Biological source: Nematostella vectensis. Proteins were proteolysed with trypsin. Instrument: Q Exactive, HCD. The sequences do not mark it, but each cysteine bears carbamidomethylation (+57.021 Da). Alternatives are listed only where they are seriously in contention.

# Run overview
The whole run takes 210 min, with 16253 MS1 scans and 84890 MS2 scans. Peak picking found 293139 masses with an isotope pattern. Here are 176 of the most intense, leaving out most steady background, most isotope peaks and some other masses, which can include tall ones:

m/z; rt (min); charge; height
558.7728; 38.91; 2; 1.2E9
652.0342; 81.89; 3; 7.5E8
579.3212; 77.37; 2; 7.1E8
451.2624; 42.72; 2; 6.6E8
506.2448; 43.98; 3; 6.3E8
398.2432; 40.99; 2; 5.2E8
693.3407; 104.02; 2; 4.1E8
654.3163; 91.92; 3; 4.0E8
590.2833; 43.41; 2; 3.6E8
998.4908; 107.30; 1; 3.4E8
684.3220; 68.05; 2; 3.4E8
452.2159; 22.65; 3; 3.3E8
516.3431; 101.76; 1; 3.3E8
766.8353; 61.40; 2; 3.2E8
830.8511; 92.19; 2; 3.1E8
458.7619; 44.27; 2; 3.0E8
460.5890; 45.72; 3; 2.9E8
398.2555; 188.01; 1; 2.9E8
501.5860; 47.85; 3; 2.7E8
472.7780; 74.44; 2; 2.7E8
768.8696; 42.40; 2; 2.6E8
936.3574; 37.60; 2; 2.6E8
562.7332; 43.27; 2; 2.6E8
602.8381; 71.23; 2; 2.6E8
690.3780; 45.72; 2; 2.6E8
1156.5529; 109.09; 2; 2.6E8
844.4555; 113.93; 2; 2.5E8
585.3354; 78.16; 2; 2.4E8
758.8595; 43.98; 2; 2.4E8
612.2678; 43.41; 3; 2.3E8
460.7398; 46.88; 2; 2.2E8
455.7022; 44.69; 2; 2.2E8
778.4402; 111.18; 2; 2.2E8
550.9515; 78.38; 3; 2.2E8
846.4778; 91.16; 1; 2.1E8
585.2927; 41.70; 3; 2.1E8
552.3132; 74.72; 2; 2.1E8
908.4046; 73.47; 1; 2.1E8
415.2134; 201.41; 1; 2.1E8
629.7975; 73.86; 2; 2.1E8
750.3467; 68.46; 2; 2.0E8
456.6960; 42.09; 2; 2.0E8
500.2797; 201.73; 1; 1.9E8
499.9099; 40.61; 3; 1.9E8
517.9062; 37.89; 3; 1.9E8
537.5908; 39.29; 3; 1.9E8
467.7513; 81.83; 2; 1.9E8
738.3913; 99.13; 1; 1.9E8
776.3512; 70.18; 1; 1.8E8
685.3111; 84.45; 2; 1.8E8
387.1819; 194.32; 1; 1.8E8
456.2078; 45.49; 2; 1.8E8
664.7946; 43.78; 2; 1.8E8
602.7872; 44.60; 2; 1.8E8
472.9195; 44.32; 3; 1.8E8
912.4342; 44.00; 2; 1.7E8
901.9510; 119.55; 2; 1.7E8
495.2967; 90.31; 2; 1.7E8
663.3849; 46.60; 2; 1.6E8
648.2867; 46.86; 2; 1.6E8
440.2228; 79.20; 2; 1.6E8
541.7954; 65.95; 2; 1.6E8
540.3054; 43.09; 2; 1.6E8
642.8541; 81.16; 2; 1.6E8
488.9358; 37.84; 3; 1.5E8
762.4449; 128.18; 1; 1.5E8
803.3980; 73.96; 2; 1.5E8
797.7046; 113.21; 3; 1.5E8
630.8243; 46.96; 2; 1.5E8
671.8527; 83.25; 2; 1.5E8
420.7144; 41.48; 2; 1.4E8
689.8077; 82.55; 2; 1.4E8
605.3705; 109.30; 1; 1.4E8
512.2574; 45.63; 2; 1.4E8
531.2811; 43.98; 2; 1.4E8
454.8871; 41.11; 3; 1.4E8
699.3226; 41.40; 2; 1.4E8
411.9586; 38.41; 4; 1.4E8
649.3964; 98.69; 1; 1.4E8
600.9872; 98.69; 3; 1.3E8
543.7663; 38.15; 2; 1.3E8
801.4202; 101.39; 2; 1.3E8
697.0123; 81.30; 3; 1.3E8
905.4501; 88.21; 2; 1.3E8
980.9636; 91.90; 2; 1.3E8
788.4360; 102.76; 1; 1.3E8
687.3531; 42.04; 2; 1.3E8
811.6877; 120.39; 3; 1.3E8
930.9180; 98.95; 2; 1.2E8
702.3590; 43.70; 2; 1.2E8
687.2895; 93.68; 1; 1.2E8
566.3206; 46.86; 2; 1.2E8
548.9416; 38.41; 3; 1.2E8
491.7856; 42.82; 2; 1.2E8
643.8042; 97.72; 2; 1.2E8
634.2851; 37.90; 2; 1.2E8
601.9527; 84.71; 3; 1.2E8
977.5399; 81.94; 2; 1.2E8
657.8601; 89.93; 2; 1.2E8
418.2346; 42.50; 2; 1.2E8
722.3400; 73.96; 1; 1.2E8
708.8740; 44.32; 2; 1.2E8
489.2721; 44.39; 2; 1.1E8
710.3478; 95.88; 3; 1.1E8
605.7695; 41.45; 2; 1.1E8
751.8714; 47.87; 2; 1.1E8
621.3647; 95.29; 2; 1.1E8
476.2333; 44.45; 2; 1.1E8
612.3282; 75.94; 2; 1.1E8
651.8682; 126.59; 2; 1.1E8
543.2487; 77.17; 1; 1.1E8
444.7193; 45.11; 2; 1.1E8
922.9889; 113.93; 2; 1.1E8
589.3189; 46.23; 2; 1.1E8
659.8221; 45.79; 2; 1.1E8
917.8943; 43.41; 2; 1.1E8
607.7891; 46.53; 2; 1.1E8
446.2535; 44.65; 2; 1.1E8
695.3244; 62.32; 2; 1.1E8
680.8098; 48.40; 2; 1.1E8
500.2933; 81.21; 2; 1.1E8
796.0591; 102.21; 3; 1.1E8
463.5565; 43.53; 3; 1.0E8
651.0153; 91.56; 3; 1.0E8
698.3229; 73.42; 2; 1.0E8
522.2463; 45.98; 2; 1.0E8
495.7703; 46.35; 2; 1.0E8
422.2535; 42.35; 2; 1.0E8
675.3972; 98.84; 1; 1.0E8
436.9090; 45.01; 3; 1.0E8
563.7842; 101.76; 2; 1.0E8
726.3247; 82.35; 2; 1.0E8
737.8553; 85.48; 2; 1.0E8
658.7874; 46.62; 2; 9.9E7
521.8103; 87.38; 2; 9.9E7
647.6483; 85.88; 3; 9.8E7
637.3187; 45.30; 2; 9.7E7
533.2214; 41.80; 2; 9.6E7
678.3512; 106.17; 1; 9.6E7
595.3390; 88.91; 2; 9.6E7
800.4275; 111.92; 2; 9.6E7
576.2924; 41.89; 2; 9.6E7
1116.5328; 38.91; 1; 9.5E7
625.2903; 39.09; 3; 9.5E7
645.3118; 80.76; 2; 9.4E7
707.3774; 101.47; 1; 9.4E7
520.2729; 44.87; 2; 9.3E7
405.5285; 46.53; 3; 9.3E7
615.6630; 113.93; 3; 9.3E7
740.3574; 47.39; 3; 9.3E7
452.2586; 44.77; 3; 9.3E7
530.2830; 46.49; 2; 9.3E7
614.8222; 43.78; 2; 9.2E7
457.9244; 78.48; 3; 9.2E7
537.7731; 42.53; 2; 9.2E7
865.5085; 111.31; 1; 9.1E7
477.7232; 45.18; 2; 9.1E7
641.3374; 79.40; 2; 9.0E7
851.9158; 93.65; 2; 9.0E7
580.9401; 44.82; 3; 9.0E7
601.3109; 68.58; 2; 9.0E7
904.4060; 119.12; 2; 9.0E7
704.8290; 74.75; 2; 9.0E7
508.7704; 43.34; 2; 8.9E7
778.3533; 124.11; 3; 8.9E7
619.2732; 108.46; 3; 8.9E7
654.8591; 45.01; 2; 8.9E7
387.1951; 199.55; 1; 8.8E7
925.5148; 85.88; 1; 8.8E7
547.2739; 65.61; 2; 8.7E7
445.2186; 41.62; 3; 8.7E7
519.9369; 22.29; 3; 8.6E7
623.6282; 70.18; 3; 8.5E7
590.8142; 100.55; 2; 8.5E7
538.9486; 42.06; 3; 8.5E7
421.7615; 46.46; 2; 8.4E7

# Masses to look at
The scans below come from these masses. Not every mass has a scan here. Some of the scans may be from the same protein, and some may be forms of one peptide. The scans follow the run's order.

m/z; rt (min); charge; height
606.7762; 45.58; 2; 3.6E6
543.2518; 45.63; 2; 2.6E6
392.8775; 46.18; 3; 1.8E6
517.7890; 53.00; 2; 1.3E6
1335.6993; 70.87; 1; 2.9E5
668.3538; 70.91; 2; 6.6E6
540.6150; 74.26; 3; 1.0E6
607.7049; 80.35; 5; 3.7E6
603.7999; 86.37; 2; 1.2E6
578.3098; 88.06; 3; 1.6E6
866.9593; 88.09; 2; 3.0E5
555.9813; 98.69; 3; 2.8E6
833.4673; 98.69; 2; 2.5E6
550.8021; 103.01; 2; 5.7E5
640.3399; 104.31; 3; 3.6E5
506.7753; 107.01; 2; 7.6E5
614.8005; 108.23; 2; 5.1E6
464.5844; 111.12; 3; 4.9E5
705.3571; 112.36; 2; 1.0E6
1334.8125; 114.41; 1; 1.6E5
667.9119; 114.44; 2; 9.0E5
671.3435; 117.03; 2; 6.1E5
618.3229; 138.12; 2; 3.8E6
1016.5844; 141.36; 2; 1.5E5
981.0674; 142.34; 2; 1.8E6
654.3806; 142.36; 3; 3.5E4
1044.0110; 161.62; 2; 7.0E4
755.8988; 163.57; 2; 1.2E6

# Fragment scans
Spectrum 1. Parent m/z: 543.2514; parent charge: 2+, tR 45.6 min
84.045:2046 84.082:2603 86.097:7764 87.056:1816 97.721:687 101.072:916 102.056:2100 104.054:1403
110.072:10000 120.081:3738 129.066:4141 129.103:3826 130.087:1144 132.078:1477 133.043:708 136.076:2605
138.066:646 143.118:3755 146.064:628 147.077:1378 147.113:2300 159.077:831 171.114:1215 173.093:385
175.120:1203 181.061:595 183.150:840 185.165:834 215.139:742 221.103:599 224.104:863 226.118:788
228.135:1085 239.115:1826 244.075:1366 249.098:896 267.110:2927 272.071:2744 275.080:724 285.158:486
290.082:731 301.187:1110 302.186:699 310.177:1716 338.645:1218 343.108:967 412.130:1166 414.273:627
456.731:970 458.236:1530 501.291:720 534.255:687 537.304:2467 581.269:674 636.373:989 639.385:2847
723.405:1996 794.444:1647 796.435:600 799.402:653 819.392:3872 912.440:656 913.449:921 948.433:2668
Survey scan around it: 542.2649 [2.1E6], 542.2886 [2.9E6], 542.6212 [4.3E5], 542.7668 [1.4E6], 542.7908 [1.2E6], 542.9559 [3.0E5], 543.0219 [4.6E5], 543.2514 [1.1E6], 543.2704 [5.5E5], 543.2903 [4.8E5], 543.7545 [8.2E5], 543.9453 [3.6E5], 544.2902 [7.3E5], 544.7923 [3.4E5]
What each peak is: 175.120 (y1) | 819.392 (y6) | 948.433 (y7) | 267.110 (b2) | 249.098 (b2-H2O) | 239.115 (a2) | 84.045 (immonium E-H2O) | 87.056 (immonium N) | 102.056 (immonium E) | 110.072 (immonium H)
Peptide: HEGWTNWR
Confidence in the match: 50%
Other possibilities: none
Source protein: alpha-L-fucosidase (NEMVEDRAFT_v1g198796, A7RLD1), if the peptide is right

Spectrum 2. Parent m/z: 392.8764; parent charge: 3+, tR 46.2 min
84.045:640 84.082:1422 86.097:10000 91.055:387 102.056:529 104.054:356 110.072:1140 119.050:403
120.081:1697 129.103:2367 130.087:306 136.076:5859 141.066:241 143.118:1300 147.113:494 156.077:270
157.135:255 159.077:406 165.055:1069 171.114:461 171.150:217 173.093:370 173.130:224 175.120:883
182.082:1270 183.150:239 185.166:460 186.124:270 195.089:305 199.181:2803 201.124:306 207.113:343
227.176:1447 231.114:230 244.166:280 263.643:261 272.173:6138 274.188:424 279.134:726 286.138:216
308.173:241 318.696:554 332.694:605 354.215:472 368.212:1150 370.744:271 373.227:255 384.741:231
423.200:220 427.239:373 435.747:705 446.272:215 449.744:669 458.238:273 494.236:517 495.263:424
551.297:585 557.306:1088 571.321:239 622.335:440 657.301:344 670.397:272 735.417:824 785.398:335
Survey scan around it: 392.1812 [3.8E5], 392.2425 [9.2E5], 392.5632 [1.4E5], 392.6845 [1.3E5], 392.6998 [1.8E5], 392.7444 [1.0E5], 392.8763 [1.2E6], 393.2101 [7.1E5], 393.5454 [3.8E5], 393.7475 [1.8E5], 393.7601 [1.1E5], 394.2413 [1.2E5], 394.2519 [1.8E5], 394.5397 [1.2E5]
What each peak is: 182.082 (y1) | 279.134 (y2) | 551.297 (b5) | 332.694 (b6^2) | 735.417 (b7) | 368.212 (b7^2) | 449.744 (b8^2) | 308.173 (int(GHL)) | 423.200 (int(DGHL)) | 84.082 (immonium K-NH3) | 86.097 (immonium L/I) | 110.072 (immonium H) | 136.076 (immonium Y)
Peptide: LKDGHLAYPY
Confidence in the match: 70%
Other possibilities: none
Source protein: Angiotensin-converting enzyme (NEMVEDRAFT_v1g240958, A7RVF2), if the peptide is right

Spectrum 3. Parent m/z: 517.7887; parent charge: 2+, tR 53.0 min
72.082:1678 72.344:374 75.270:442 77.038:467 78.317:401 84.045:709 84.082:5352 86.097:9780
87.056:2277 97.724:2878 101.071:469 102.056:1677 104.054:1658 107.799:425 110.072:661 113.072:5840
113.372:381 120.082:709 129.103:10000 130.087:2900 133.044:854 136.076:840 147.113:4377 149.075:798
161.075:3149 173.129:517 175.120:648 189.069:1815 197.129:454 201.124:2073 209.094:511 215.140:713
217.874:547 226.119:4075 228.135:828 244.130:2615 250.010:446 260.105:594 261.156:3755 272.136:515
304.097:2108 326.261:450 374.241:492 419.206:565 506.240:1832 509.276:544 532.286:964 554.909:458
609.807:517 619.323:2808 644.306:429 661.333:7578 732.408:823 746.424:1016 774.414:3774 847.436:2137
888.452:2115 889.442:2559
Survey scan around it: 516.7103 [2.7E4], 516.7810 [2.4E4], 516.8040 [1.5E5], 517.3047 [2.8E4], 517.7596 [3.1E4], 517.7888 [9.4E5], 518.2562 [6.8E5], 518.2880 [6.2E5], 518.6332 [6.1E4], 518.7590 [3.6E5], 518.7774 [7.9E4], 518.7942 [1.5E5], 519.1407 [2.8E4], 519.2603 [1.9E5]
What each peak is: 147.113 (y1) | 261.156 (y2) | 374.241 (y3) | 272.136 (b2) | 419.206 (b3) | 532.286 (b4) | 661.333 (b5) | 774.414 (b6) | 888.452 (b7) | 129.103 (y1-H2O) | 130.087 (y1-NH3) | 244.130 (y2-NH3) | 644.306 (b5-NH3) | 746.424 (a6) | 509.276 (precursor-NH3^2) | 84.045 (immonium E-H2O) | 84.082 (immonium K-NH3) | 86.097 (immonium L/I) | 87.056 (immonium N) | 102.056 (immonium E) | 120.082 (immonium F)
Peptide: RDFLELNK
Confidence in the match: 99%
Other possibilities: none
Source protein: Angiotensin-converting enzyme (NEMVEDRAFT_v1g240958, A7RVF2)

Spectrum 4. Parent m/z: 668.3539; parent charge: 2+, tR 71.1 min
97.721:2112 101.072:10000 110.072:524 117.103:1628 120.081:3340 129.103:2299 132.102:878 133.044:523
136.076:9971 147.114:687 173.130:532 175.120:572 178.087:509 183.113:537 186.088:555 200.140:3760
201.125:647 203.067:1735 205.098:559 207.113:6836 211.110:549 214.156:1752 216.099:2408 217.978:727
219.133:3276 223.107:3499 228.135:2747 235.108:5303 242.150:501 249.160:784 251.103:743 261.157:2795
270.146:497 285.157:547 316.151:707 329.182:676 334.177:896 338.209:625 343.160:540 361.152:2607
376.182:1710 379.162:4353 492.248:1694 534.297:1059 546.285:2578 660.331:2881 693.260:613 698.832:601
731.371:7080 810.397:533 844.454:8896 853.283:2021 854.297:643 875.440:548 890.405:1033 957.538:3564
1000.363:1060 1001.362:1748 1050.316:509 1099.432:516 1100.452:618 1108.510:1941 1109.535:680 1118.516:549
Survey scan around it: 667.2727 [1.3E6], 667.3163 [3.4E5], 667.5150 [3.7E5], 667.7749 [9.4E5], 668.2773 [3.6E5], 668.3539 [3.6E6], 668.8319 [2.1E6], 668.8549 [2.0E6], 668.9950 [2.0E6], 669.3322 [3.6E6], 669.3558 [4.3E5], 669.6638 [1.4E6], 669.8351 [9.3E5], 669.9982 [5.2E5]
What each peak is: 147.114 (y1) | 261.157 (y2) | 376.182 (y3) | 546.285 (y5) | 660.331 (y6) | 731.371 (y7) | 844.454 (y8) | 957.538 (y9) | 251.103 (b2) | 379.162 (b3) | 492.248 (b4) | 129.103 (y1-H2O) | 534.297 (y10-H2O^2) | 361.152 (b3-H2O) | 223.107 (a2) | 186.088 (int(AN)) | 214.156 (int(QI-CO)) | 216.099 (int(SQ)) | 242.150 (int(QI)) | 285.157 (int(NGL)) | 329.182 (int(SQI)) | 343.160 (int(LDN)) | 101.072 (immonium Q) | 136.076 (immonium Y)
Peptide: YSQILANGLDNK
Confidence in the match: 99%
Other possibilities: none
Source protein: Small ribosomal subunit protein uS13 (NEMVEDRAFT_v1g245261, A7SH82)

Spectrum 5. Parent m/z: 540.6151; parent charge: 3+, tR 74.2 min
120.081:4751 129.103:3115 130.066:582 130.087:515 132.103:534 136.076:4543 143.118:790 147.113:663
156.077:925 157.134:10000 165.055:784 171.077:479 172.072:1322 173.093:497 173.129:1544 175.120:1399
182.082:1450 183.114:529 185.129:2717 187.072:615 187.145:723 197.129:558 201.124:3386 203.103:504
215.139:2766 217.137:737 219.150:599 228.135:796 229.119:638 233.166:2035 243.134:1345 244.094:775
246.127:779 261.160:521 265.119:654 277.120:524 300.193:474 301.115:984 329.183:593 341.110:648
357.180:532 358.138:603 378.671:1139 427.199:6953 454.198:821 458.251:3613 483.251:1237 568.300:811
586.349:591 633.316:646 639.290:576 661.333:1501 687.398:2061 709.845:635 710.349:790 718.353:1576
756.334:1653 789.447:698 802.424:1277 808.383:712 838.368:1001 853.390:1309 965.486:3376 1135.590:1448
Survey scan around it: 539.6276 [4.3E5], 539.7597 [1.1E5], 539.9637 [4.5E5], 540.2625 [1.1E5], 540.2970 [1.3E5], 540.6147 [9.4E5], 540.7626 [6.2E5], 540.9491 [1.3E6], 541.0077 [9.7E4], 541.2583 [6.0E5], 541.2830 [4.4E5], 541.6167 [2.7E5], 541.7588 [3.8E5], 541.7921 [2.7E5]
What each peak is: 175.120 (y1) | 458.251 (y3) | 586.349 (y4) | 687.398 (y5) | 802.424 (y6) | 965.486 (y7) | 483.251 (y7^2) | 1135.590 (y9) | 568.300 (y9^2) | 661.333 (y11^2) | 718.353 (y12^2) | 185.129 (b2) | 709.845 (y12-NH3^2) | 157.134 (a2) | 244.094 (int(GEG)) | 301.115 (int(NGE)) | 357.180 (int(GEGI)) | 358.138 (int(NGEG)) | 136.076 (immonium Y) | 710.349 (y12-NH3^2 iso1)
Peptide: AINGEGIYDTKPWR
Confidence in the match: 99%
Other possibilities: none
Source protein: alpha-L-fucosidase (NEMVEDRAFT_v1g198796, A7RLD1)

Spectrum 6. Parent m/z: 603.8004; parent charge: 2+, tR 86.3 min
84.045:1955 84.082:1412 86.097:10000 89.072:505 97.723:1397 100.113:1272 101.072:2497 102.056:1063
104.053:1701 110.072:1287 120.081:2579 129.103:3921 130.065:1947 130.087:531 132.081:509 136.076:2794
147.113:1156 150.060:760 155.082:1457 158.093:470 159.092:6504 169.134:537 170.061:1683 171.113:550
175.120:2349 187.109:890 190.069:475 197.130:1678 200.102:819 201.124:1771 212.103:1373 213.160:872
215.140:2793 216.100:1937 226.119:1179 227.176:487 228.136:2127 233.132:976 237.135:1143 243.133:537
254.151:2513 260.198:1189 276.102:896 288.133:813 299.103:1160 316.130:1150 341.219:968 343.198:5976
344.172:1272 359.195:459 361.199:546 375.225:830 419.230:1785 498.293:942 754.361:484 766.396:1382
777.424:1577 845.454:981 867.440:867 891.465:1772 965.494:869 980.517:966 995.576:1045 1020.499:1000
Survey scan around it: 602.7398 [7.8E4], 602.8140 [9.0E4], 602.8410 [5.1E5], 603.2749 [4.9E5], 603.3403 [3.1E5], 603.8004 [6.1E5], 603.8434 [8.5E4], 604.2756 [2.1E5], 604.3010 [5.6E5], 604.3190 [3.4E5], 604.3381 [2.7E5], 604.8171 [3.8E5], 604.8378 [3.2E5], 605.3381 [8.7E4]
What each peak is: 260.198 (y2) | 375.225 (y3) | 777.424 (y7) | 891.465 (y8) | 1020.499 (y9) | 316.130 (b2) | 288.133 (a2) | 343.198 (int(VDK)) | 84.045 (immonium E-H2O) | 84.082 (immonium K-NH3) | 86.097 (immonium L/I) | 102.056 (immonium E) | 104.053 (immonium M) | 159.092 (immonium W)
Peptide: WENAMTVDKL
Confidence in the match: 80%
Other possibilities: none
Source protein: alpha-L-fucosidase (NEMVEDRAFT_v1g198796, A7RLD1), if the peptide is right

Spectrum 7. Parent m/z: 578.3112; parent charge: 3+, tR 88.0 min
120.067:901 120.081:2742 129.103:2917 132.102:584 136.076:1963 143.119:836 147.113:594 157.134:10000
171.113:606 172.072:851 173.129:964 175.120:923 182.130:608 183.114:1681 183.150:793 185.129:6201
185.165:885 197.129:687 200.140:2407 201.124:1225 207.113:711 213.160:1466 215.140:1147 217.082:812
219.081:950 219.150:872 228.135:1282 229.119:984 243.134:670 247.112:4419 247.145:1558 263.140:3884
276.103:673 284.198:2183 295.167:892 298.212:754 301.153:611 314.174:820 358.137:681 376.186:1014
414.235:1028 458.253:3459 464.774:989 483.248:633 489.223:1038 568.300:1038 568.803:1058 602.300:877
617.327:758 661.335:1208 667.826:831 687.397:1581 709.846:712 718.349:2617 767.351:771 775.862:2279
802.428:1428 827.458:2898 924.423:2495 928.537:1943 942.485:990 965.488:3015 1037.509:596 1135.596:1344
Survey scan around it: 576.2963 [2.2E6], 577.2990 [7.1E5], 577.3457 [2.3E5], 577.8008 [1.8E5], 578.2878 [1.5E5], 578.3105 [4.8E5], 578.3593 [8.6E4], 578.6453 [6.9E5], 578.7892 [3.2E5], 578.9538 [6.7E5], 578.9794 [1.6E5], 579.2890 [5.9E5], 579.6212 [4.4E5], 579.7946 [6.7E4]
Against scan 5, this peptide measures about 113.09 Da heavier. The peaks in common include scan 5's y5, y6, y7, y7^2, y9, y9^2, y11^2 and y12^2. Shifted by that mass: that scan's b2 to 298.212 (b3 here).
What each peak is: 175.120 (y1) | 458.253 (y3) | 687.397 (y5) | 802.428 (y6) | 965.488 (y7) | 483.248 (y7^2) | 1135.596 (y9) | 568.300 (y9^2) | 661.335 (y11^2) | 718.349 (y12^2) | 185.129 (b2) | 298.212 (b3) | 709.846 (y12-NH3^2) | 157.134 (a2) | 358.137 (int(NGEG)) | 136.076 (immonium Y) | 568.803 (y9^2 iso1)
Peptide: LAINGEGIYDTKPWR
Confidence in the match: 99%
Other possibilities: none
Source protein: alpha-L-fucosidase (NEMVEDRAFT_v1g198796, A7RLD1)

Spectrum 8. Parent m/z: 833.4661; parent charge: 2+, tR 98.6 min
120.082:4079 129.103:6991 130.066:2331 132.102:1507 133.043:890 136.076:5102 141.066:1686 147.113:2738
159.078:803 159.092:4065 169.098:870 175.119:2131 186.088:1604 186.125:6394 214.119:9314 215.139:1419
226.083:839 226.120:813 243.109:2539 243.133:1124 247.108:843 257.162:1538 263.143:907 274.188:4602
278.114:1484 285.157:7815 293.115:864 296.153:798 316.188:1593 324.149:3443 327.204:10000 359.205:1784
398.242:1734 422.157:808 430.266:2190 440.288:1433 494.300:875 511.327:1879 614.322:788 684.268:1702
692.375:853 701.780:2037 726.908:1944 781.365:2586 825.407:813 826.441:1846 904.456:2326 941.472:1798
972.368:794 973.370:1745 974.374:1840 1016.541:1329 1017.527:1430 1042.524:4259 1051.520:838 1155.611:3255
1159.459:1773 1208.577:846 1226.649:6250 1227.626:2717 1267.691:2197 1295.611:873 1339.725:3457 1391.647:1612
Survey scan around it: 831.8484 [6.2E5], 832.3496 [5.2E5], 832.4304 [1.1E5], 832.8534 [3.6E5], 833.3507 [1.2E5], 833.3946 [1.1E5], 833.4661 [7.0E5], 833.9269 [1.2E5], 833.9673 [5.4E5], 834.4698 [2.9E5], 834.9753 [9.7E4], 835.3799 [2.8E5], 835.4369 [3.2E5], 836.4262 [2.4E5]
What each peak is: 147.113 (y1) | 826.441 (y8) | 941.472 (y9) | 1042.524 (y10) | 1155.611 (y11) | 1226.649 (y12) | 1339.725 (y13) | 726.908 (y14^2) | 214.119 (b2) | 327.204 (b3) | 440.288 (b4) | 511.327 (b5) | 129.103 (y1-H2O) | 494.300 (b5-NH3) | 186.125 (a2)
Peptide: NVLIALTDGHASDLVK
Confidence in the match: 99%
Other possibilities: none
Source protein: VWFA domain-containing protein (NEMVEDRAFT_v1g133516, A7SV23)
Probable co-eluting peptide: KLQDEFPDFVGDVR (2+, m/z 832.92): 175.119 (y1) | 274.188 (y2) | 692.375 (y6) | 904.456 (y8) | 1051.520 (y9) | 1391.647 (b12)

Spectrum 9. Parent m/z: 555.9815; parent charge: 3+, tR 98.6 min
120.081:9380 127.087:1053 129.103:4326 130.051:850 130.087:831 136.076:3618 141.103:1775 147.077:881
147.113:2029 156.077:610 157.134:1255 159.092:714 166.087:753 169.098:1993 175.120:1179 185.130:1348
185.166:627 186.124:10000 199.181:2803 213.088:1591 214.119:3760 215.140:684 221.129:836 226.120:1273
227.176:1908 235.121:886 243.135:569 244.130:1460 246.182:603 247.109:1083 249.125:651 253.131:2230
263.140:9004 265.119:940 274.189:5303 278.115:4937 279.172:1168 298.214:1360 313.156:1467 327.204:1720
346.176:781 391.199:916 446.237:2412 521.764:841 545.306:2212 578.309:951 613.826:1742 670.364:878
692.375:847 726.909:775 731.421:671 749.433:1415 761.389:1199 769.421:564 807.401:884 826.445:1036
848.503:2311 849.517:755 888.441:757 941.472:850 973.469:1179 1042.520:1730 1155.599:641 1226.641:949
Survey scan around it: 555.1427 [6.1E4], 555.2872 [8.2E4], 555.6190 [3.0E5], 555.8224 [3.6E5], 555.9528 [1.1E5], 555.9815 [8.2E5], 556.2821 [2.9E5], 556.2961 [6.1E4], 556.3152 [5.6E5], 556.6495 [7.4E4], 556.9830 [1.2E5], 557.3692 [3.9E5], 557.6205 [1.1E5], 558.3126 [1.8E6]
Same neutral mass as scan 8, in a different charge state and at about the same time. The peaks in common include scan 8's b3, y1, y8, y9, y10, y11, y12 and y14^2.
What each peak is: 147.113 (y1) | 246.182 (y2) | 769.421 (y7) | 826.445 (y8) | 941.472 (y9) | 1042.520 (y10) | 521.764 (y10^2) | 1155.599 (y11) | 578.309 (y11^2) | 1226.641 (y12) | 613.826 (y12^2) | 670.364 (y13^2) | 726.909 (y14^2) | 214.119 (b2) | 327.204 (b3) | 129.103 (y1-H2O) | 130.087 (y1-NH3) | 186.124 (a2) | 298.214 (int(LIA))
Peptide: NVLIALTDGHASDLVK
Confidence in the match: 99%
Other possibilities: none
Source protein: VWFA domain-containing protein (NEMVEDRAFT_v1g133516, A7SV23)

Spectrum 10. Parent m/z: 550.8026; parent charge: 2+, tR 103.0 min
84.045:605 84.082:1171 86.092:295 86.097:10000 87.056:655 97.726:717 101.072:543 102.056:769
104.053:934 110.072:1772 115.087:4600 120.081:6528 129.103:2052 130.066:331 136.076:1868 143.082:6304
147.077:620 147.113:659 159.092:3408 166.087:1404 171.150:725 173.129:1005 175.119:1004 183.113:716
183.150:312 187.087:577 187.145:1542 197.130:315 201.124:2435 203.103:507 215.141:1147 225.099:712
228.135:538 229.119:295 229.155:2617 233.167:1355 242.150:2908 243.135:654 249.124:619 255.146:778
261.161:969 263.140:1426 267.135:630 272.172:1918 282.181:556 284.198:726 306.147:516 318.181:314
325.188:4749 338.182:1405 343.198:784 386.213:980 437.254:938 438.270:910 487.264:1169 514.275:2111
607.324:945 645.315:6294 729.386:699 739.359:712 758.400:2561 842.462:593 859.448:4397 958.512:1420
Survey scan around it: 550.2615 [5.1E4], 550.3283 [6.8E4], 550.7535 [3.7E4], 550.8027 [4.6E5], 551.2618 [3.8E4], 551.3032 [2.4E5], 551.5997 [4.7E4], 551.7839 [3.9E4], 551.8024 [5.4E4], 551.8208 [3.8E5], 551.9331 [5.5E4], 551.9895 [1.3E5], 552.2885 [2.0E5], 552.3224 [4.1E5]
What each peak is: 175.119 (y1) | 272.172 (y2) | 386.213 (y3) | 514.275 (y4) | 645.315 (y5) | 758.400 (y6) | 859.448 (y7) | 958.512 (y8) | 143.082 (b1) | 242.150 (b2) | 343.198 (b3) | 255.146 (y2-NH3) | 325.188 (b3-H2O) | 438.270 (b4-H2O) | 115.087 (a1) | 173.129 (int(VT-CO)) | 183.113 (int(VT-H2O)) | 187.145 (int(TI-CO)) | 197.130 (int(TI-H2O)) | 201.124 (int(VT)) | 215.141 (int(TI)) | 84.045 (immonium Q-NH3) | 86.097 (immonium L/I) | 87.056 (immonium N) | 101.072 (immonium Q) | 104.053 (immonium M)
Peptide: [+43.0058]-VVTIMQNPR
Confidence in the match: 85%
Other possibilities: none
Source protein: Small ribosomal subunit protein uS13 (NEMVEDRAFT_v1g245261, A7SH82)

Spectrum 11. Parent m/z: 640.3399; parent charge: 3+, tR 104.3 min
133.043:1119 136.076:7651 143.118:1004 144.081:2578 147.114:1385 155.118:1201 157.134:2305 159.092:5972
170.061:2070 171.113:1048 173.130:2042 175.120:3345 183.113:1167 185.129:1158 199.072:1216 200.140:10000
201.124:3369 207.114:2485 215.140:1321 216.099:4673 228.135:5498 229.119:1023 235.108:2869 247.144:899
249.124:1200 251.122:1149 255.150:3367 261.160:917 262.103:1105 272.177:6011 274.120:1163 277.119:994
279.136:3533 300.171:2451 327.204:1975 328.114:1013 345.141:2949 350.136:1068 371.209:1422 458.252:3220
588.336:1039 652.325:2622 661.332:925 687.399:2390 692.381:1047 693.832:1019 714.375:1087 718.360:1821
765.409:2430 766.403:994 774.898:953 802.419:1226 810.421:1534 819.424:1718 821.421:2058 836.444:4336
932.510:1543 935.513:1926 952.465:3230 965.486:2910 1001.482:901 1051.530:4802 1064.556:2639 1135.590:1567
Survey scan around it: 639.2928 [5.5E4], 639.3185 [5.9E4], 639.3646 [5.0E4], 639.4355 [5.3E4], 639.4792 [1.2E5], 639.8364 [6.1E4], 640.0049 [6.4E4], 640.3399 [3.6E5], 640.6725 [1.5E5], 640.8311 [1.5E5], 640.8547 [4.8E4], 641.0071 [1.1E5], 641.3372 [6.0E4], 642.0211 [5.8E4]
Against scan 7, the neutral mass is about 186.09 Da heavier. Recurring here: that scan's y1, y3, y5, y6, y7, y9, y11^2 and y12^2. Shifted by that mass: that scan's b2 to 371.209 (b3 here).
What each peak is: 175.120 (y1) | 458.252 (y3) | 687.399 (y5) | 802.419 (y6) | 965.486 (y7) | 1135.590 (y9) | 661.332 (y11^2) | 718.360 (y12^2) | 774.898 (y13^2) | 810.421 (y14^2) | 300.171 (b2) | 371.209 (b3) | 652.325 (y11-H2O^2) | 272.177 (a2) | 327.204 (int(TKP)) | 136.076 (immonium Y) | 159.092 (immonium W)
Peptide: WLAINGEGIYDTKPWR
Confidence in the match: 99%
Other possibilities: none
Source protein: alpha-L-fucosidase (NEMVEDRAFT_v1g198796, A7RLD1)

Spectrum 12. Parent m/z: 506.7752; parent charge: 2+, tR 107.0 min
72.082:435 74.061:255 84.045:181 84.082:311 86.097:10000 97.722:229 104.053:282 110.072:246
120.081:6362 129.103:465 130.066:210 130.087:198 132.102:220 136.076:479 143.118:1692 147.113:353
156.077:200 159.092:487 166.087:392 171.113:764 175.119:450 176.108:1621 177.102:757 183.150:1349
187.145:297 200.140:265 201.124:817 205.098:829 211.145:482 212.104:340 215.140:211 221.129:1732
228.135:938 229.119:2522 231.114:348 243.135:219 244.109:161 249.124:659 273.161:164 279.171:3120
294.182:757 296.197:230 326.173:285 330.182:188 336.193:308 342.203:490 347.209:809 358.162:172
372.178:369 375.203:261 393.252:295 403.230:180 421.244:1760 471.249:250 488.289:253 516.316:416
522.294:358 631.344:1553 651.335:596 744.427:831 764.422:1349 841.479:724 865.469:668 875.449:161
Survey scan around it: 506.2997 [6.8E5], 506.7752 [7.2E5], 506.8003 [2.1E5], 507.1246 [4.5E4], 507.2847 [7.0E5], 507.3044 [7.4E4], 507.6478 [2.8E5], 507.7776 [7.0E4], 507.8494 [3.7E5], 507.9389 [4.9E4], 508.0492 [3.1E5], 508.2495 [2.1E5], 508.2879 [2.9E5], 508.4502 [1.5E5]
What each peak is: 147.113 (y1) | 294.182 (y2) | 393.252 (y3) | 522.294 (y4) | 651.335 (y5) | 326.173 (y5^2) | 764.422 (y6) | 865.469 (y7) | 249.124 (b2) | 129.103 (y1-H2O) | 130.087 (y1-NH3) | 231.114 (b2-H2O) | 221.129 (a2) | 187.145 (int(TL-CO)) | 201.124 (int(EV-CO)) | 215.140 (int(TL)) | 229.119 (int(EV)) | 243.135 (int(LE)) | 358.162 (int(EEV)) | 372.178 (int(LEE)) | 471.249 (int(LEEV)) | 72.082 (immonium V) | 74.061 (immonium T) | 84.045 (immonium E-H2O) | 84.082 (immonium K-NH3) | 86.097 (immonium L/I) | 120.081 (immonium F)
Peptide: FTLEEVFK
Confidence in the match: 99%
Other possibilities: none
Source protein: VWFA domain-containing protein (NEMVEDRAFT_v1g133516, A7SV23)

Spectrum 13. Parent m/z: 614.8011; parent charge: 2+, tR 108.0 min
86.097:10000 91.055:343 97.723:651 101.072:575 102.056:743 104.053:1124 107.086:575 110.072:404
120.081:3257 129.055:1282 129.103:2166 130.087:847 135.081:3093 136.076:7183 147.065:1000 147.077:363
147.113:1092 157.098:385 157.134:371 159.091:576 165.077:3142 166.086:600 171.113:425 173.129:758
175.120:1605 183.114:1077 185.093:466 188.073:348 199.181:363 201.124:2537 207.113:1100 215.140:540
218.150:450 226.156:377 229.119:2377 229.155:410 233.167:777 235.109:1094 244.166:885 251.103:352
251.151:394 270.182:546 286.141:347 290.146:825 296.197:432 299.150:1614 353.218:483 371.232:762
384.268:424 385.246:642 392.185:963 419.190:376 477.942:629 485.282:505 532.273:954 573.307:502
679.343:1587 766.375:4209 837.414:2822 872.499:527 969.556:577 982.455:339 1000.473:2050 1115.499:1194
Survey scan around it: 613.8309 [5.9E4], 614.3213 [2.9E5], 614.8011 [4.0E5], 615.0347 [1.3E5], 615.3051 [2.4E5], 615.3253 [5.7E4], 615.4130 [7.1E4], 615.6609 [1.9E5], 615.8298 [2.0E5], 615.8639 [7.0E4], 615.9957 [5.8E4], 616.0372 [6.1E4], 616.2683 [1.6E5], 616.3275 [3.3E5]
What each peak is: 175.120 (y1) | 290.146 (y2) | 419.190 (y3) | 532.273 (y4) | 679.343 (y5) | 766.375 (y6) | 837.414 (y7) | 1000.473 (y8) | 1115.499 (y9) | 229.119 (b2) | 392.185 (b3) | 982.455 (y8-H2O) | 201.124 (a2) | 207.113 (int(YA-CO)) | 235.109 (int(YA)) | 86.097 (immonium L/I) | 102.056 (immonium E) | 120.081 (immonium F) | 136.076 (immonium Y)
Peptide: LDYASFLEDR
Confidence in the match: 99%
Other possibilities: none
Source protein: Angiotensin-converting enzyme (NEMVEDRAFT_v1g240958, A7RVF2)

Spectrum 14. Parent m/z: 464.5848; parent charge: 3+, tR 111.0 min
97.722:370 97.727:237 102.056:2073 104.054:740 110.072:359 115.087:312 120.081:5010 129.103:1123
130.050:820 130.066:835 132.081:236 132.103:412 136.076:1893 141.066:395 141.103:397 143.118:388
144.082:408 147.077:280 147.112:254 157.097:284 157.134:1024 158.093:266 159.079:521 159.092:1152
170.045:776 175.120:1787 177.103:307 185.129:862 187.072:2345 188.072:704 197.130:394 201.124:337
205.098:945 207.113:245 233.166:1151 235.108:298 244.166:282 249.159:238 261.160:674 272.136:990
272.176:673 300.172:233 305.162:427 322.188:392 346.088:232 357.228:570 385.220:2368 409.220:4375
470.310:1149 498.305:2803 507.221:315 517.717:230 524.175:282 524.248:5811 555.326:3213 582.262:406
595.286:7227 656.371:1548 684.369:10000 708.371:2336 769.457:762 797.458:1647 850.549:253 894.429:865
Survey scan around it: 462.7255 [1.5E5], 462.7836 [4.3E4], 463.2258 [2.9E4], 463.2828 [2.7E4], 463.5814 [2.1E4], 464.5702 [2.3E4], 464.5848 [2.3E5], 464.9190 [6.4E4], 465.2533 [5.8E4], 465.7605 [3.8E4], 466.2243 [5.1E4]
What each peak is: 175.120 (y1) | 322.188 (y2) | 409.220 (y3) | 524.248 (y4) | 595.286 (y5) | 708.371 (y6) | 894.429 (y8) | 272.136 (b2) | 385.220 (b3) | 498.305 (b4) | 555.326 (b5) | 684.369 (b6) | 797.458 (b7) | 158.093 (y1-NH3) | 305.162 (y2-NH3) | 507.221 (y4-NH3) | 357.228 (a3) | 470.310 (a4) | 656.371 (a6) | 769.457 (a7) | 157.134 (int(LA-CO)) | 185.129 (int(LA)) | 187.072 (int(GE)) | 207.113 (int(SF-CO)) | 235.108 (int(SF)) | 102.056 (immonium E) | 120.081 (immonium F)
Peptide: RDLIGELADSFR
Confidence in the match: 99%
Other possibilities: none
Source protein: alpha-L-fucosidase (NEMVEDRAFT_v1g198796, A7RLD1)

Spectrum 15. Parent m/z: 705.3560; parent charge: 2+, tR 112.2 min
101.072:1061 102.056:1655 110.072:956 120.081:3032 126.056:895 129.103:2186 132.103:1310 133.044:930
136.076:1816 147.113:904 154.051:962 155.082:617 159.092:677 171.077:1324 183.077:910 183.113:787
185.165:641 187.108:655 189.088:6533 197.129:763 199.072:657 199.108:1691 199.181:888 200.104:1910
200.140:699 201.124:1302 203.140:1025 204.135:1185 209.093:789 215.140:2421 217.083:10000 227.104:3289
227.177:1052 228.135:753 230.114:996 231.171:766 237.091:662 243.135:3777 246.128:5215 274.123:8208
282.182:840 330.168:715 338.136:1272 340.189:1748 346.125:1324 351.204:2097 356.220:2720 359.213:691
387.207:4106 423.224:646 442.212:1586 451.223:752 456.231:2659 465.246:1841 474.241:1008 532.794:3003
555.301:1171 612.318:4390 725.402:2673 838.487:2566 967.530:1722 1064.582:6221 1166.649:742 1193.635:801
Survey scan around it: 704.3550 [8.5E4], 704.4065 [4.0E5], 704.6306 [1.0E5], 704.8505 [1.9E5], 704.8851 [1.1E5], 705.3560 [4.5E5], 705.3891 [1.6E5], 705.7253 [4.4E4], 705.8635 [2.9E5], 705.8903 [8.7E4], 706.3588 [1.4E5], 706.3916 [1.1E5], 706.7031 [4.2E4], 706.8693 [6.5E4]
What each peak is: 147.113 (y1) | 204.135 (y2) | 351.204 (y3) | 465.246 (y4) | 612.318 (y5) | 725.402 (y6) | 838.487 (y7) | 967.530 (y8) | 1064.582 (y9) | 532.794 (y9^2) | 1193.635 (y10) | 217.083 (b2) | 346.125 (b3) | 129.103 (y1-H2O) | 187.108 (y2-NH3) | 199.072 (b2-H2O) | 189.088 (a2) | 199.108 (int(EP-CO)) | 199.181 (int(LI-CO)) | 209.093 (int(EP-H2O)) | 215.140 (int(EL-CO)) | 227.104 (int(EP)) | 227.177 (int(LI)) | 243.135 (int(EL)) | 340.189 (int(PEL)) | 356.220 (int(ELI)) | 102.056 (immonium E) | 120.081 (immonium F)
Peptide: SEEPELIFNFGK
Confidence in the match: 99%
Other possibilities: none
Source protein: VWFA domain-containing protein (NEMVEDRAFT_v1g133516, A7SV23)

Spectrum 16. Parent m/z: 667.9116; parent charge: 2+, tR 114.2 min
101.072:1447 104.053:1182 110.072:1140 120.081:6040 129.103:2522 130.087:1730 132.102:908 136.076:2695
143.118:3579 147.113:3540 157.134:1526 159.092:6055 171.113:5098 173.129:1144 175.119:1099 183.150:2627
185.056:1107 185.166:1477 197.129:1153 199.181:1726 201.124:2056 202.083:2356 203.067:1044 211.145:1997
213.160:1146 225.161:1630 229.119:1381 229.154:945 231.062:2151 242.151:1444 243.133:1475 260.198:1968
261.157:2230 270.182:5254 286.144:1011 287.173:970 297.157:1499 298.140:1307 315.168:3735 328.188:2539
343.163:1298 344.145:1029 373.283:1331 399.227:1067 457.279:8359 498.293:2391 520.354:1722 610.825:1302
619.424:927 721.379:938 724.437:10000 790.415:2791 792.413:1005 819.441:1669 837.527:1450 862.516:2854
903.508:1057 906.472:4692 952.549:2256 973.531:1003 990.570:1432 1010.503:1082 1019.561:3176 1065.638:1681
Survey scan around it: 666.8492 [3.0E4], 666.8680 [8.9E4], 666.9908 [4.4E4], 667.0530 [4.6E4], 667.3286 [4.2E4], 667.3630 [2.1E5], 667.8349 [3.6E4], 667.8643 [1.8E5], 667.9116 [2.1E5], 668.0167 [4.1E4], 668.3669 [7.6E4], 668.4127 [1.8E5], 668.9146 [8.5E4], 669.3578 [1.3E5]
What each peak is: 147.113 (y1) | 261.157 (y2) | 457.279 (y4) | 724.437 (y7) | 837.527 (y8) | 952.549 (y9) | 1065.638 (y10) | 171.113 (b2) | 270.182 (b3) | 498.293 (b5) | 129.103 (y1-H2O) | 130.087 (y1-NH3) | 143.118 (a2) | 328.188 (int(VID))
Peptide: GIVIDIPGIPVNK
Confidence in the match: 99%
Other possibilities: none
Source protein: alpha-L-fucosidase (NEMVEDRAFT_v1g198796, A7RLD1)

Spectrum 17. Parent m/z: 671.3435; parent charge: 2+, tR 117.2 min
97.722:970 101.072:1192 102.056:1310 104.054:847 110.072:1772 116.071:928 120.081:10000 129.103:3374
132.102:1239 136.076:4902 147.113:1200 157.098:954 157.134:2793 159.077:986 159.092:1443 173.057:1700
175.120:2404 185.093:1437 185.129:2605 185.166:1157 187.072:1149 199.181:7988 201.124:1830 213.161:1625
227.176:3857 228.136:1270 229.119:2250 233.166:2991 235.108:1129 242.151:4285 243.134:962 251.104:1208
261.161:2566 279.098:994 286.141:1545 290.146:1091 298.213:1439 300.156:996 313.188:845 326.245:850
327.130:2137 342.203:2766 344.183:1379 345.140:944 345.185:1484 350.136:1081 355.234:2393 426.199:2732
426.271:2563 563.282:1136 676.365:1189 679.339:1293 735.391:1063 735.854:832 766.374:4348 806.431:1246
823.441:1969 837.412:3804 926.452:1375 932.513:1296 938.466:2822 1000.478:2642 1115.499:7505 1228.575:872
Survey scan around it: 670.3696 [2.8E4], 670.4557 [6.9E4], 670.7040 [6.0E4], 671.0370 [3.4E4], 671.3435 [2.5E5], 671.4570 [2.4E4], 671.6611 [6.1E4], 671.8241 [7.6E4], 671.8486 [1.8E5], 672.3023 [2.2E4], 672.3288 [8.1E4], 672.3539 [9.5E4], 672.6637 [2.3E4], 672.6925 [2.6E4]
Against scan 13, the neutral mass is about 113.08 Da heavier. Shared peaks include that scan's y1, y2, y5, y6, y7, y8 and y9. Shifted by that mass: scan 13's b2 to 342.203 (b3 here).
What each peak is: 175.120 (y1) | 290.146 (y2) | 679.339 (y5) | 766.374 (y6) | 837.412 (y7) | 1000.478 (y8) | 1115.499 (y9) | 1228.575 (y10) | 227.176 (b2) | 342.203 (b3) | 199.181 (a2) | 350.136 (int(DYA)) | 102.056 (immonium E) | 120.081 (immonium F) | 136.076 (immonium Y)
Peptide: LLDYASFLEDR
Confidence in the match: 99%
Other possibilities: none
Source protein: Angiotensin-converting enzyme (NEMVEDRAFT_v1g240958, A7RVF2)

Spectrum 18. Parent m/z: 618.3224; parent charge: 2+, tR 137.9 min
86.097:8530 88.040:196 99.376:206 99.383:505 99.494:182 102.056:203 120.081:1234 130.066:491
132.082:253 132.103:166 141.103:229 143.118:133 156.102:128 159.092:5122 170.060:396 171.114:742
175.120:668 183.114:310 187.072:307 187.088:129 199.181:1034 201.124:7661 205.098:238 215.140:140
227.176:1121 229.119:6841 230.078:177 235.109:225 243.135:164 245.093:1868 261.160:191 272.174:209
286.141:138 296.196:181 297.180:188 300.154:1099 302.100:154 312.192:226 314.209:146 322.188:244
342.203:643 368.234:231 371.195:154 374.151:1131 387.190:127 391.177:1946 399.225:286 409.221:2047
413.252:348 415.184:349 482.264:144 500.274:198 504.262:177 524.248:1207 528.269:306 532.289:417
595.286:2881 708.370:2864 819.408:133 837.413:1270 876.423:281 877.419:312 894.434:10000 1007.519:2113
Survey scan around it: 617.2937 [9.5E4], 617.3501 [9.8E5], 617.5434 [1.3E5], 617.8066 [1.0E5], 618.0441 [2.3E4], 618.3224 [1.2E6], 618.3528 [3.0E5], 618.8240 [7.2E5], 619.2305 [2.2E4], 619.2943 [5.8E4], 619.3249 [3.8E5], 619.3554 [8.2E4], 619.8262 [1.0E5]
Relative to scan 14, the neutral mass is about 156.10 Da lighter. The peaks in common include that scan's y1, y2, y3, y4, y5, y6 and y8. Shifted by that mass: that scan's b3 to 229.119 (b2 here), b4 to 342.203 (b3 here), b5 to 399.225 (b4 here), b6 to 528.269 (b5 here).
What each peak is: 175.120 (y1) | 322.188 (y2) | 409.221 (y3) | 524.248 (y4) | 595.286 (y5) | 708.370 (y6) | 837.413 (y7) | 894.434 (y8) | 1007.519 (y9) | 504.262 (y9^2) | 229.119 (b2) | 342.203 (b3) | 399.225 (b4) | 528.269 (b5) | 819.408 (y7-H2O) | 876.423 (y8-H2O) | 88.040 (a1) | 201.124 (a2) | 314.209 (a3) | 500.274 (a5) | 143.118 (int(IG-CO)) | 171.114 (int(IG)) | 187.072 (int(GE)) | 199.181 (int(LI-CO)) | 215.140 (int(EL-CO)) | 227.176 (int(LI)) | 235.109 (int(SF)) | 243.135 (int(EL)) | 371.195 (int(GELA)) | 387.190 (int(LADS)) | 86.097 (immonium L/I) | 102.056 (immonium E) | 120.081 (immonium F) | 877.419 (y8-H2O iso1)
Peptide: DLIGELADSFR
Confidence in the match: 99%
Other possibilities: none
Source protein: alpha-L-fucosidase (NEMVEDRAFT_v1g198796, A7RLD1)

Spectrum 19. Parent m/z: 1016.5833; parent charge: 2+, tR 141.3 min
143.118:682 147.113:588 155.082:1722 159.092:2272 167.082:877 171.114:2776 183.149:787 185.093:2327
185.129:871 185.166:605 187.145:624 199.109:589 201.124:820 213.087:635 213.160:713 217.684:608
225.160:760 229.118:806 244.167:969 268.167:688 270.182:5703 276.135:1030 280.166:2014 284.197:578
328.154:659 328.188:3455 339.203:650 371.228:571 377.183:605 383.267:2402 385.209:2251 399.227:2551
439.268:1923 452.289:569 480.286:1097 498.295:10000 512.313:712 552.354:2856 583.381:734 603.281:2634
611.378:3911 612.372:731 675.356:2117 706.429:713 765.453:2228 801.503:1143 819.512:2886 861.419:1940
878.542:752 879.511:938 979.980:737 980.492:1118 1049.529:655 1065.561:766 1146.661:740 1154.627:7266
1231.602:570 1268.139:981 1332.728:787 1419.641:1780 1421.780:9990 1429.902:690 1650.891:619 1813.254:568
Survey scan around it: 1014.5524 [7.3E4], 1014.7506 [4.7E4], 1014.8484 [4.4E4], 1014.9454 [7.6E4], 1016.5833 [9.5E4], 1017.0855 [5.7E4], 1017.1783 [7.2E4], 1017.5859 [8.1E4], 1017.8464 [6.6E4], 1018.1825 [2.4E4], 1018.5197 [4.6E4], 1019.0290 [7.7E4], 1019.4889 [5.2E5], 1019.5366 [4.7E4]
Against scan 16, this peptide measures about 697.34 Da heavier. The peaks in common include scan 16's b2, b3 and b5. Shifted by that mass: that scan's y4 to 1154.627 (y10 here), y7 to 1421.780 (y13 here).
What each peak is: 276.135 (y2) | 603.281 (y5) | 1154.627 (y10) | 1421.780 (y13) | 171.114 (b2) | 270.182 (b3) | 383.267 (b4) | 498.295 (b5) | 611.378 (b6) | 765.453 (b8) | 878.542 (b9) | 480.286 (b5-H2O) | 143.118 (a2) | 583.381 (a6) | 155.082 (int(PG)) | 185.166 (int(IV-CO)) | 199.109 (int(PT)) | 201.124 (int(ID-CO)) | 213.160 (int(IV)) | 229.118 (int(ID)) | 268.167 (int(IPG)) | 328.154 (int(PTE)) | 328.188 (int(VID)) | 439.268 (int(PVNK)) | 552.354 (int(PVNKL)) | 159.092 (immonium W)
Peptide: GIVIDIPGIPVNKLPTEWA
Confidence in the match: 98%
Other possibilities: none
Source protein: alpha-L-fucosidase (NEMVEDRAFT_v1g198796, A7RLD1)

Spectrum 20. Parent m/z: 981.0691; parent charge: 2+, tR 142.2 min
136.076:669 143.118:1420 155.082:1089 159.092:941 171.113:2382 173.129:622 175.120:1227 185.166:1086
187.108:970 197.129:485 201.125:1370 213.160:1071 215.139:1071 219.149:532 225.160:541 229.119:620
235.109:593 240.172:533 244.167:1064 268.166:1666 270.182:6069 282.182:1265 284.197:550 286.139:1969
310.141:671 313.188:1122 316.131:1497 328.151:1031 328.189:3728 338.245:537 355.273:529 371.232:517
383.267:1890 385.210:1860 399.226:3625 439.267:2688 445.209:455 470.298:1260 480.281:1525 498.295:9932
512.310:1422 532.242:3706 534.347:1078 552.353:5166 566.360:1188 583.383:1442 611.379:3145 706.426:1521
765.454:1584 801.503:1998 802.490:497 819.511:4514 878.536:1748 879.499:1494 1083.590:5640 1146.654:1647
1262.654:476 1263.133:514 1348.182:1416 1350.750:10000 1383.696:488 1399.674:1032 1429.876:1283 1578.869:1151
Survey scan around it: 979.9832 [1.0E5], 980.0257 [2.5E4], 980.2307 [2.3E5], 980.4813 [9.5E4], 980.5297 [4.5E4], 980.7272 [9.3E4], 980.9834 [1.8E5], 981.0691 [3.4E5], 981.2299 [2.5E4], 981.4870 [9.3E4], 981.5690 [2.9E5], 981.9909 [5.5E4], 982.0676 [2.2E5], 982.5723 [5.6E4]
Compared with scan 19, this peptide measures about 71.03 Da lighter. Recurring here: that scan's b2, b3, b4, b5, b6, b8 and b9. Moved by the same mass: that scan's y5 to 532.242 (y4 here), y10 to 1083.590 (y9 here), y13 to 1350.750 (y12 here).
What each peak is: 532.242 (y4) | 1083.590 (y9) | 1350.750 (y12) | 1578.869 (y14) | 171.113 (b2) | 270.182 (b3) | 383.267 (b4) | 498.295 (b5) | 611.379 (b6) | 765.454 (b8) | 878.536 (b9) | 1429.876 (b14) | 316.131 (y2-H2O) | 480.281 (b5-H2O) | 143.118 (a2) | 355.273 (a4) | 470.298 (a5) | 583.383 (a6) | 155.082 (int(PG)) | 185.166 (int(IV-CO)) | 197.129 (int(PV)) | 201.125 (int(ID-CO)) | 213.160 (int(IV)) | 229.119 (int(ID)) | 268.166 (int(IPG)) | 310.141 (int(PTE-H2O)) | 328.151 (int(PTE)) | 328.189 (int(VID)) | 439.267 (int(PVNK)) | 552.353 (int(PVNKL)) | 159.092 (immonium W)
Peptide: GIVIDIPGIPVNKLPTEW
Confidence in the match: 90%
Other possibilities: none
Source protein: alpha-L-fucosidase (NEMVEDRAFT_v1g198796, A7RLD1)

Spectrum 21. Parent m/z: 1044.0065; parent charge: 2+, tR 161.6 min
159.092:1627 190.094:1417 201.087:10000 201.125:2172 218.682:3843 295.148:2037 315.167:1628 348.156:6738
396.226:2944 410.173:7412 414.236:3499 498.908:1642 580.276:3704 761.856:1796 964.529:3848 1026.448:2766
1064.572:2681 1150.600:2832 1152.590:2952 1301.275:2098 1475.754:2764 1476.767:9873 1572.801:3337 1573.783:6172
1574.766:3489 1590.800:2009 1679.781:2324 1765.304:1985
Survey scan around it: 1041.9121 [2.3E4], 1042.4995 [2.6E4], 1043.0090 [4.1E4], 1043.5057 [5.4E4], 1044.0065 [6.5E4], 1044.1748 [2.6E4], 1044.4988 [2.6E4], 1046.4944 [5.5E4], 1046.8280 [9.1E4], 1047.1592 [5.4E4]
What each peak is: 580.276 (y6) | 964.529 (y10) | 1150.600 (y11) | 1475.754 (y14) | 1590.800 (y15) | 201.087 (b2) | 348.156 (b3) | 201.125 (y2-NH3) | 1572.801 (y15-H2O) | 1573.783 (y15-NH3) | 1574.766 (b14-H2O) | 410.173 (int(FFD)) | 159.092 (immonium W) | 1476.767 (y14 iso1)
Peptide: AEFFDPDIWASLISMSGAK as its M+2 isotope
Confidence in the match: 90%
Other possibilities: none
Source protein: alpha-L-fucosidase (NEMVEDRAFT_v1g198796, A7RLD1)

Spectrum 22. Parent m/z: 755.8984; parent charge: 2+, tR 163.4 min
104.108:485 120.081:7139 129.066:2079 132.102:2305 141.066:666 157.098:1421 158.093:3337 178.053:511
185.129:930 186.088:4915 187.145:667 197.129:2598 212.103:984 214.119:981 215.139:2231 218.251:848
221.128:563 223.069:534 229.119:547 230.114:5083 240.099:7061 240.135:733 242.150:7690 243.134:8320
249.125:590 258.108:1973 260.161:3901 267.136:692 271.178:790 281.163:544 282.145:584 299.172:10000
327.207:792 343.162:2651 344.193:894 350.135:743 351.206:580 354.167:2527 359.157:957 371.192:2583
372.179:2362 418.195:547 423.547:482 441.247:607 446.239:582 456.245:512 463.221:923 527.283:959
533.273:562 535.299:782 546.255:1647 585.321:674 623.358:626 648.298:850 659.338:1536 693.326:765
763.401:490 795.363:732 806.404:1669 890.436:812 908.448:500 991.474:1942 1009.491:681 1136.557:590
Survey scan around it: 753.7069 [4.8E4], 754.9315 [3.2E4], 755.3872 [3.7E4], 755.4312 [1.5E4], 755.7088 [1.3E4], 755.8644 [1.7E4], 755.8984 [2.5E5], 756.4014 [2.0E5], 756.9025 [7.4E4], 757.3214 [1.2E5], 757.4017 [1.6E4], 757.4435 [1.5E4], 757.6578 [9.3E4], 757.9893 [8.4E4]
What each peak is: 132.102 (y1) | 260.161 (y2) | 186.088 (b2) | 299.172 (b3) | 446.239 (b4) | 533.273 (b5) | 648.298 (b6) | 795.363 (b7) | 908.448 (b8) | 1009.491 (b9) | 242.150 (y2-H2O) | 243.134 (y2-NH3) | 371.192 (y3-H2O) | 372.179 (y3-NH3) | 585.321 (y5-H2O) | 281.163 (b3-H2O) | 282.145 (b3-NH3) | 890.436 (b8-H2O) | 991.474 (b9-H2O) | 158.093 (a2) | 271.178 (a3) | 185.129 (int(AL)) | 187.145 (int(LT-CO)) | 197.129 (int(LT-H2O)) | 215.139 (int(LT)) | 230.114 (int(EQ-CO)) | 240.099 (int(EQ-H2O)) | 258.108 (int(EQ)) | 350.135 (int(FSD)) | 463.221 (int(LFSD)) | 120.081 (immonium F)
Peptide: NALFSDFLTIEQL
Confidence in the match: 99%
Other possibilities: none
Source protein: alpha-L-fucosidase (NEMVEDRAFT_v1g198796, A7RLD1)

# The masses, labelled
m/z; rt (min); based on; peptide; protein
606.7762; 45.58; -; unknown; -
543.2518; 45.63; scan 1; HEGWTNWR (uncertain); alpha-L-fucosidase (A7RLD1), if the peptide is right
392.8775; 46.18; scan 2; LKDGHLAYPY (uncertain); Angiotensin-converting enzyme (A7RVF2), if the peptide is right
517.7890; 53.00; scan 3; RDFLELNK; Angiotensin-converting enzyme (A7RVF2)
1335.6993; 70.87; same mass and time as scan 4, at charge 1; YSQILANGLDNK; Small ribosomal subunit protein uS13 (A7SH82)
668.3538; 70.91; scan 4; YSQILANGLDNK; Small ribosomal subunit protein uS13 (A7SH82)
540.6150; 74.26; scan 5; AINGEGIYDTKPWR; alpha-L-fucosidase (A7RLD1)
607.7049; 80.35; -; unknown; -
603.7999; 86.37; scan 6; WENAMTVDKL (uncertain); alpha-L-fucosidase (A7RLD1), if the peptide is right
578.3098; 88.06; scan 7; LAINGEGIYDTKPWR; alpha-L-fucosidase (A7RLD1)
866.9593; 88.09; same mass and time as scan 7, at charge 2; LAINGEGIYDTKPWR; alpha-L-fucosidase (A7RLD1)
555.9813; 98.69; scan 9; NVLIALTDGHASDLVK; VWFA domain-containing protein (A7SV23)
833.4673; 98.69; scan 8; NVLIALTDGHASDLVK; VWFA domain-containing protein (A7SV23)
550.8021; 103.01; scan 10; [+43.0058]-VVTIMQNPR; Small ribosomal subunit protein uS13 (A7SH82)
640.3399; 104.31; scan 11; WLAINGEGIYDTKPWR; alpha-L-fucosidase (A7RLD1)
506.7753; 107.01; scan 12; FTLEEVFK; VWFA domain-containing protein (A7SV23)
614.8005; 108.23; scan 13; LDYASFLEDR; Angiotensin-converting enzyme (A7RVF2)
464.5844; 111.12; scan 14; RDLIGELADSFR; alpha-L-fucosidase (A7RLD1)
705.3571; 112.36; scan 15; SEEPELIFNFGK; VWFA domain-containing protein (A7SV23)
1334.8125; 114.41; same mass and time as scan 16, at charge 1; GIVIDIPGIPVNK; alpha-L-fucosidase (A7RLD1)
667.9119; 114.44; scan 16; GIVIDIPGIPVNK; alpha-L-fucosidase (A7RLD1)
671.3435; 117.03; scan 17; LLDYASFLEDR; Angiotensin-converting enzyme (A7RVF2)
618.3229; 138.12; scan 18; DLIGELADSFR; alpha-L-fucosidase (A7RLD1)
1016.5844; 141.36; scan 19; GIVIDIPGIPVNKLPTEWA; alpha-L-fucosidase (A7RLD1)
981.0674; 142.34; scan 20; GIVIDIPGIPVNKLPTEW; alpha-L-fucosidase (A7RLD1)
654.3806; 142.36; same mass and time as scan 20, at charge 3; GIVIDIPGIPVNKLPTEW; alpha-L-fucosidase (A7RLD1)
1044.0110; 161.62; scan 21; AEFFDPDIWASLISMSGAK as its M+2 isotope; alpha-L-fucosidase (A7RLD1)
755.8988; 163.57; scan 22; NALFSDFLTIEQL; alpha-L-fucosidase (A7RLD1)

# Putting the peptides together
- Scans 3, 13 and 17: 3 peptides of Angiotensin-converting enzyme (NEMVEDRAFT_v1g240958, A7RVF2). These scans cover residues 122-129 and 312-322 of its 372 residues. Scan 2 may belong here too.
- Scans 4 and 10: 2 peptides of Small ribosomal subunit protein uS13 (NEMVEDRAFT_v1g245261, A7SH82). These scans cover residues 67-75 and 95-106 of its 153 residues.
- Scans 5, 7, 11, 14, 16, 18, 19, 20, 21 and 22: 10 peptides of alpha-L-fucosidase (NEMVEDRAFT_v1g198796, A7RLD1). These scans cover residues 101-119, 151-162, 299-311, 351-366 and 429-447 of its 456 residues. Scans 1 and 6 may belong here too.
- Scans 8, 9, 12 and 15: 3 peptides of VWFA domain-containing protein (NEMVEDRAFT_v1g133516, A7SV23). These scans cover residues 52-63, 92-99 and 107-122 of its 180 residues.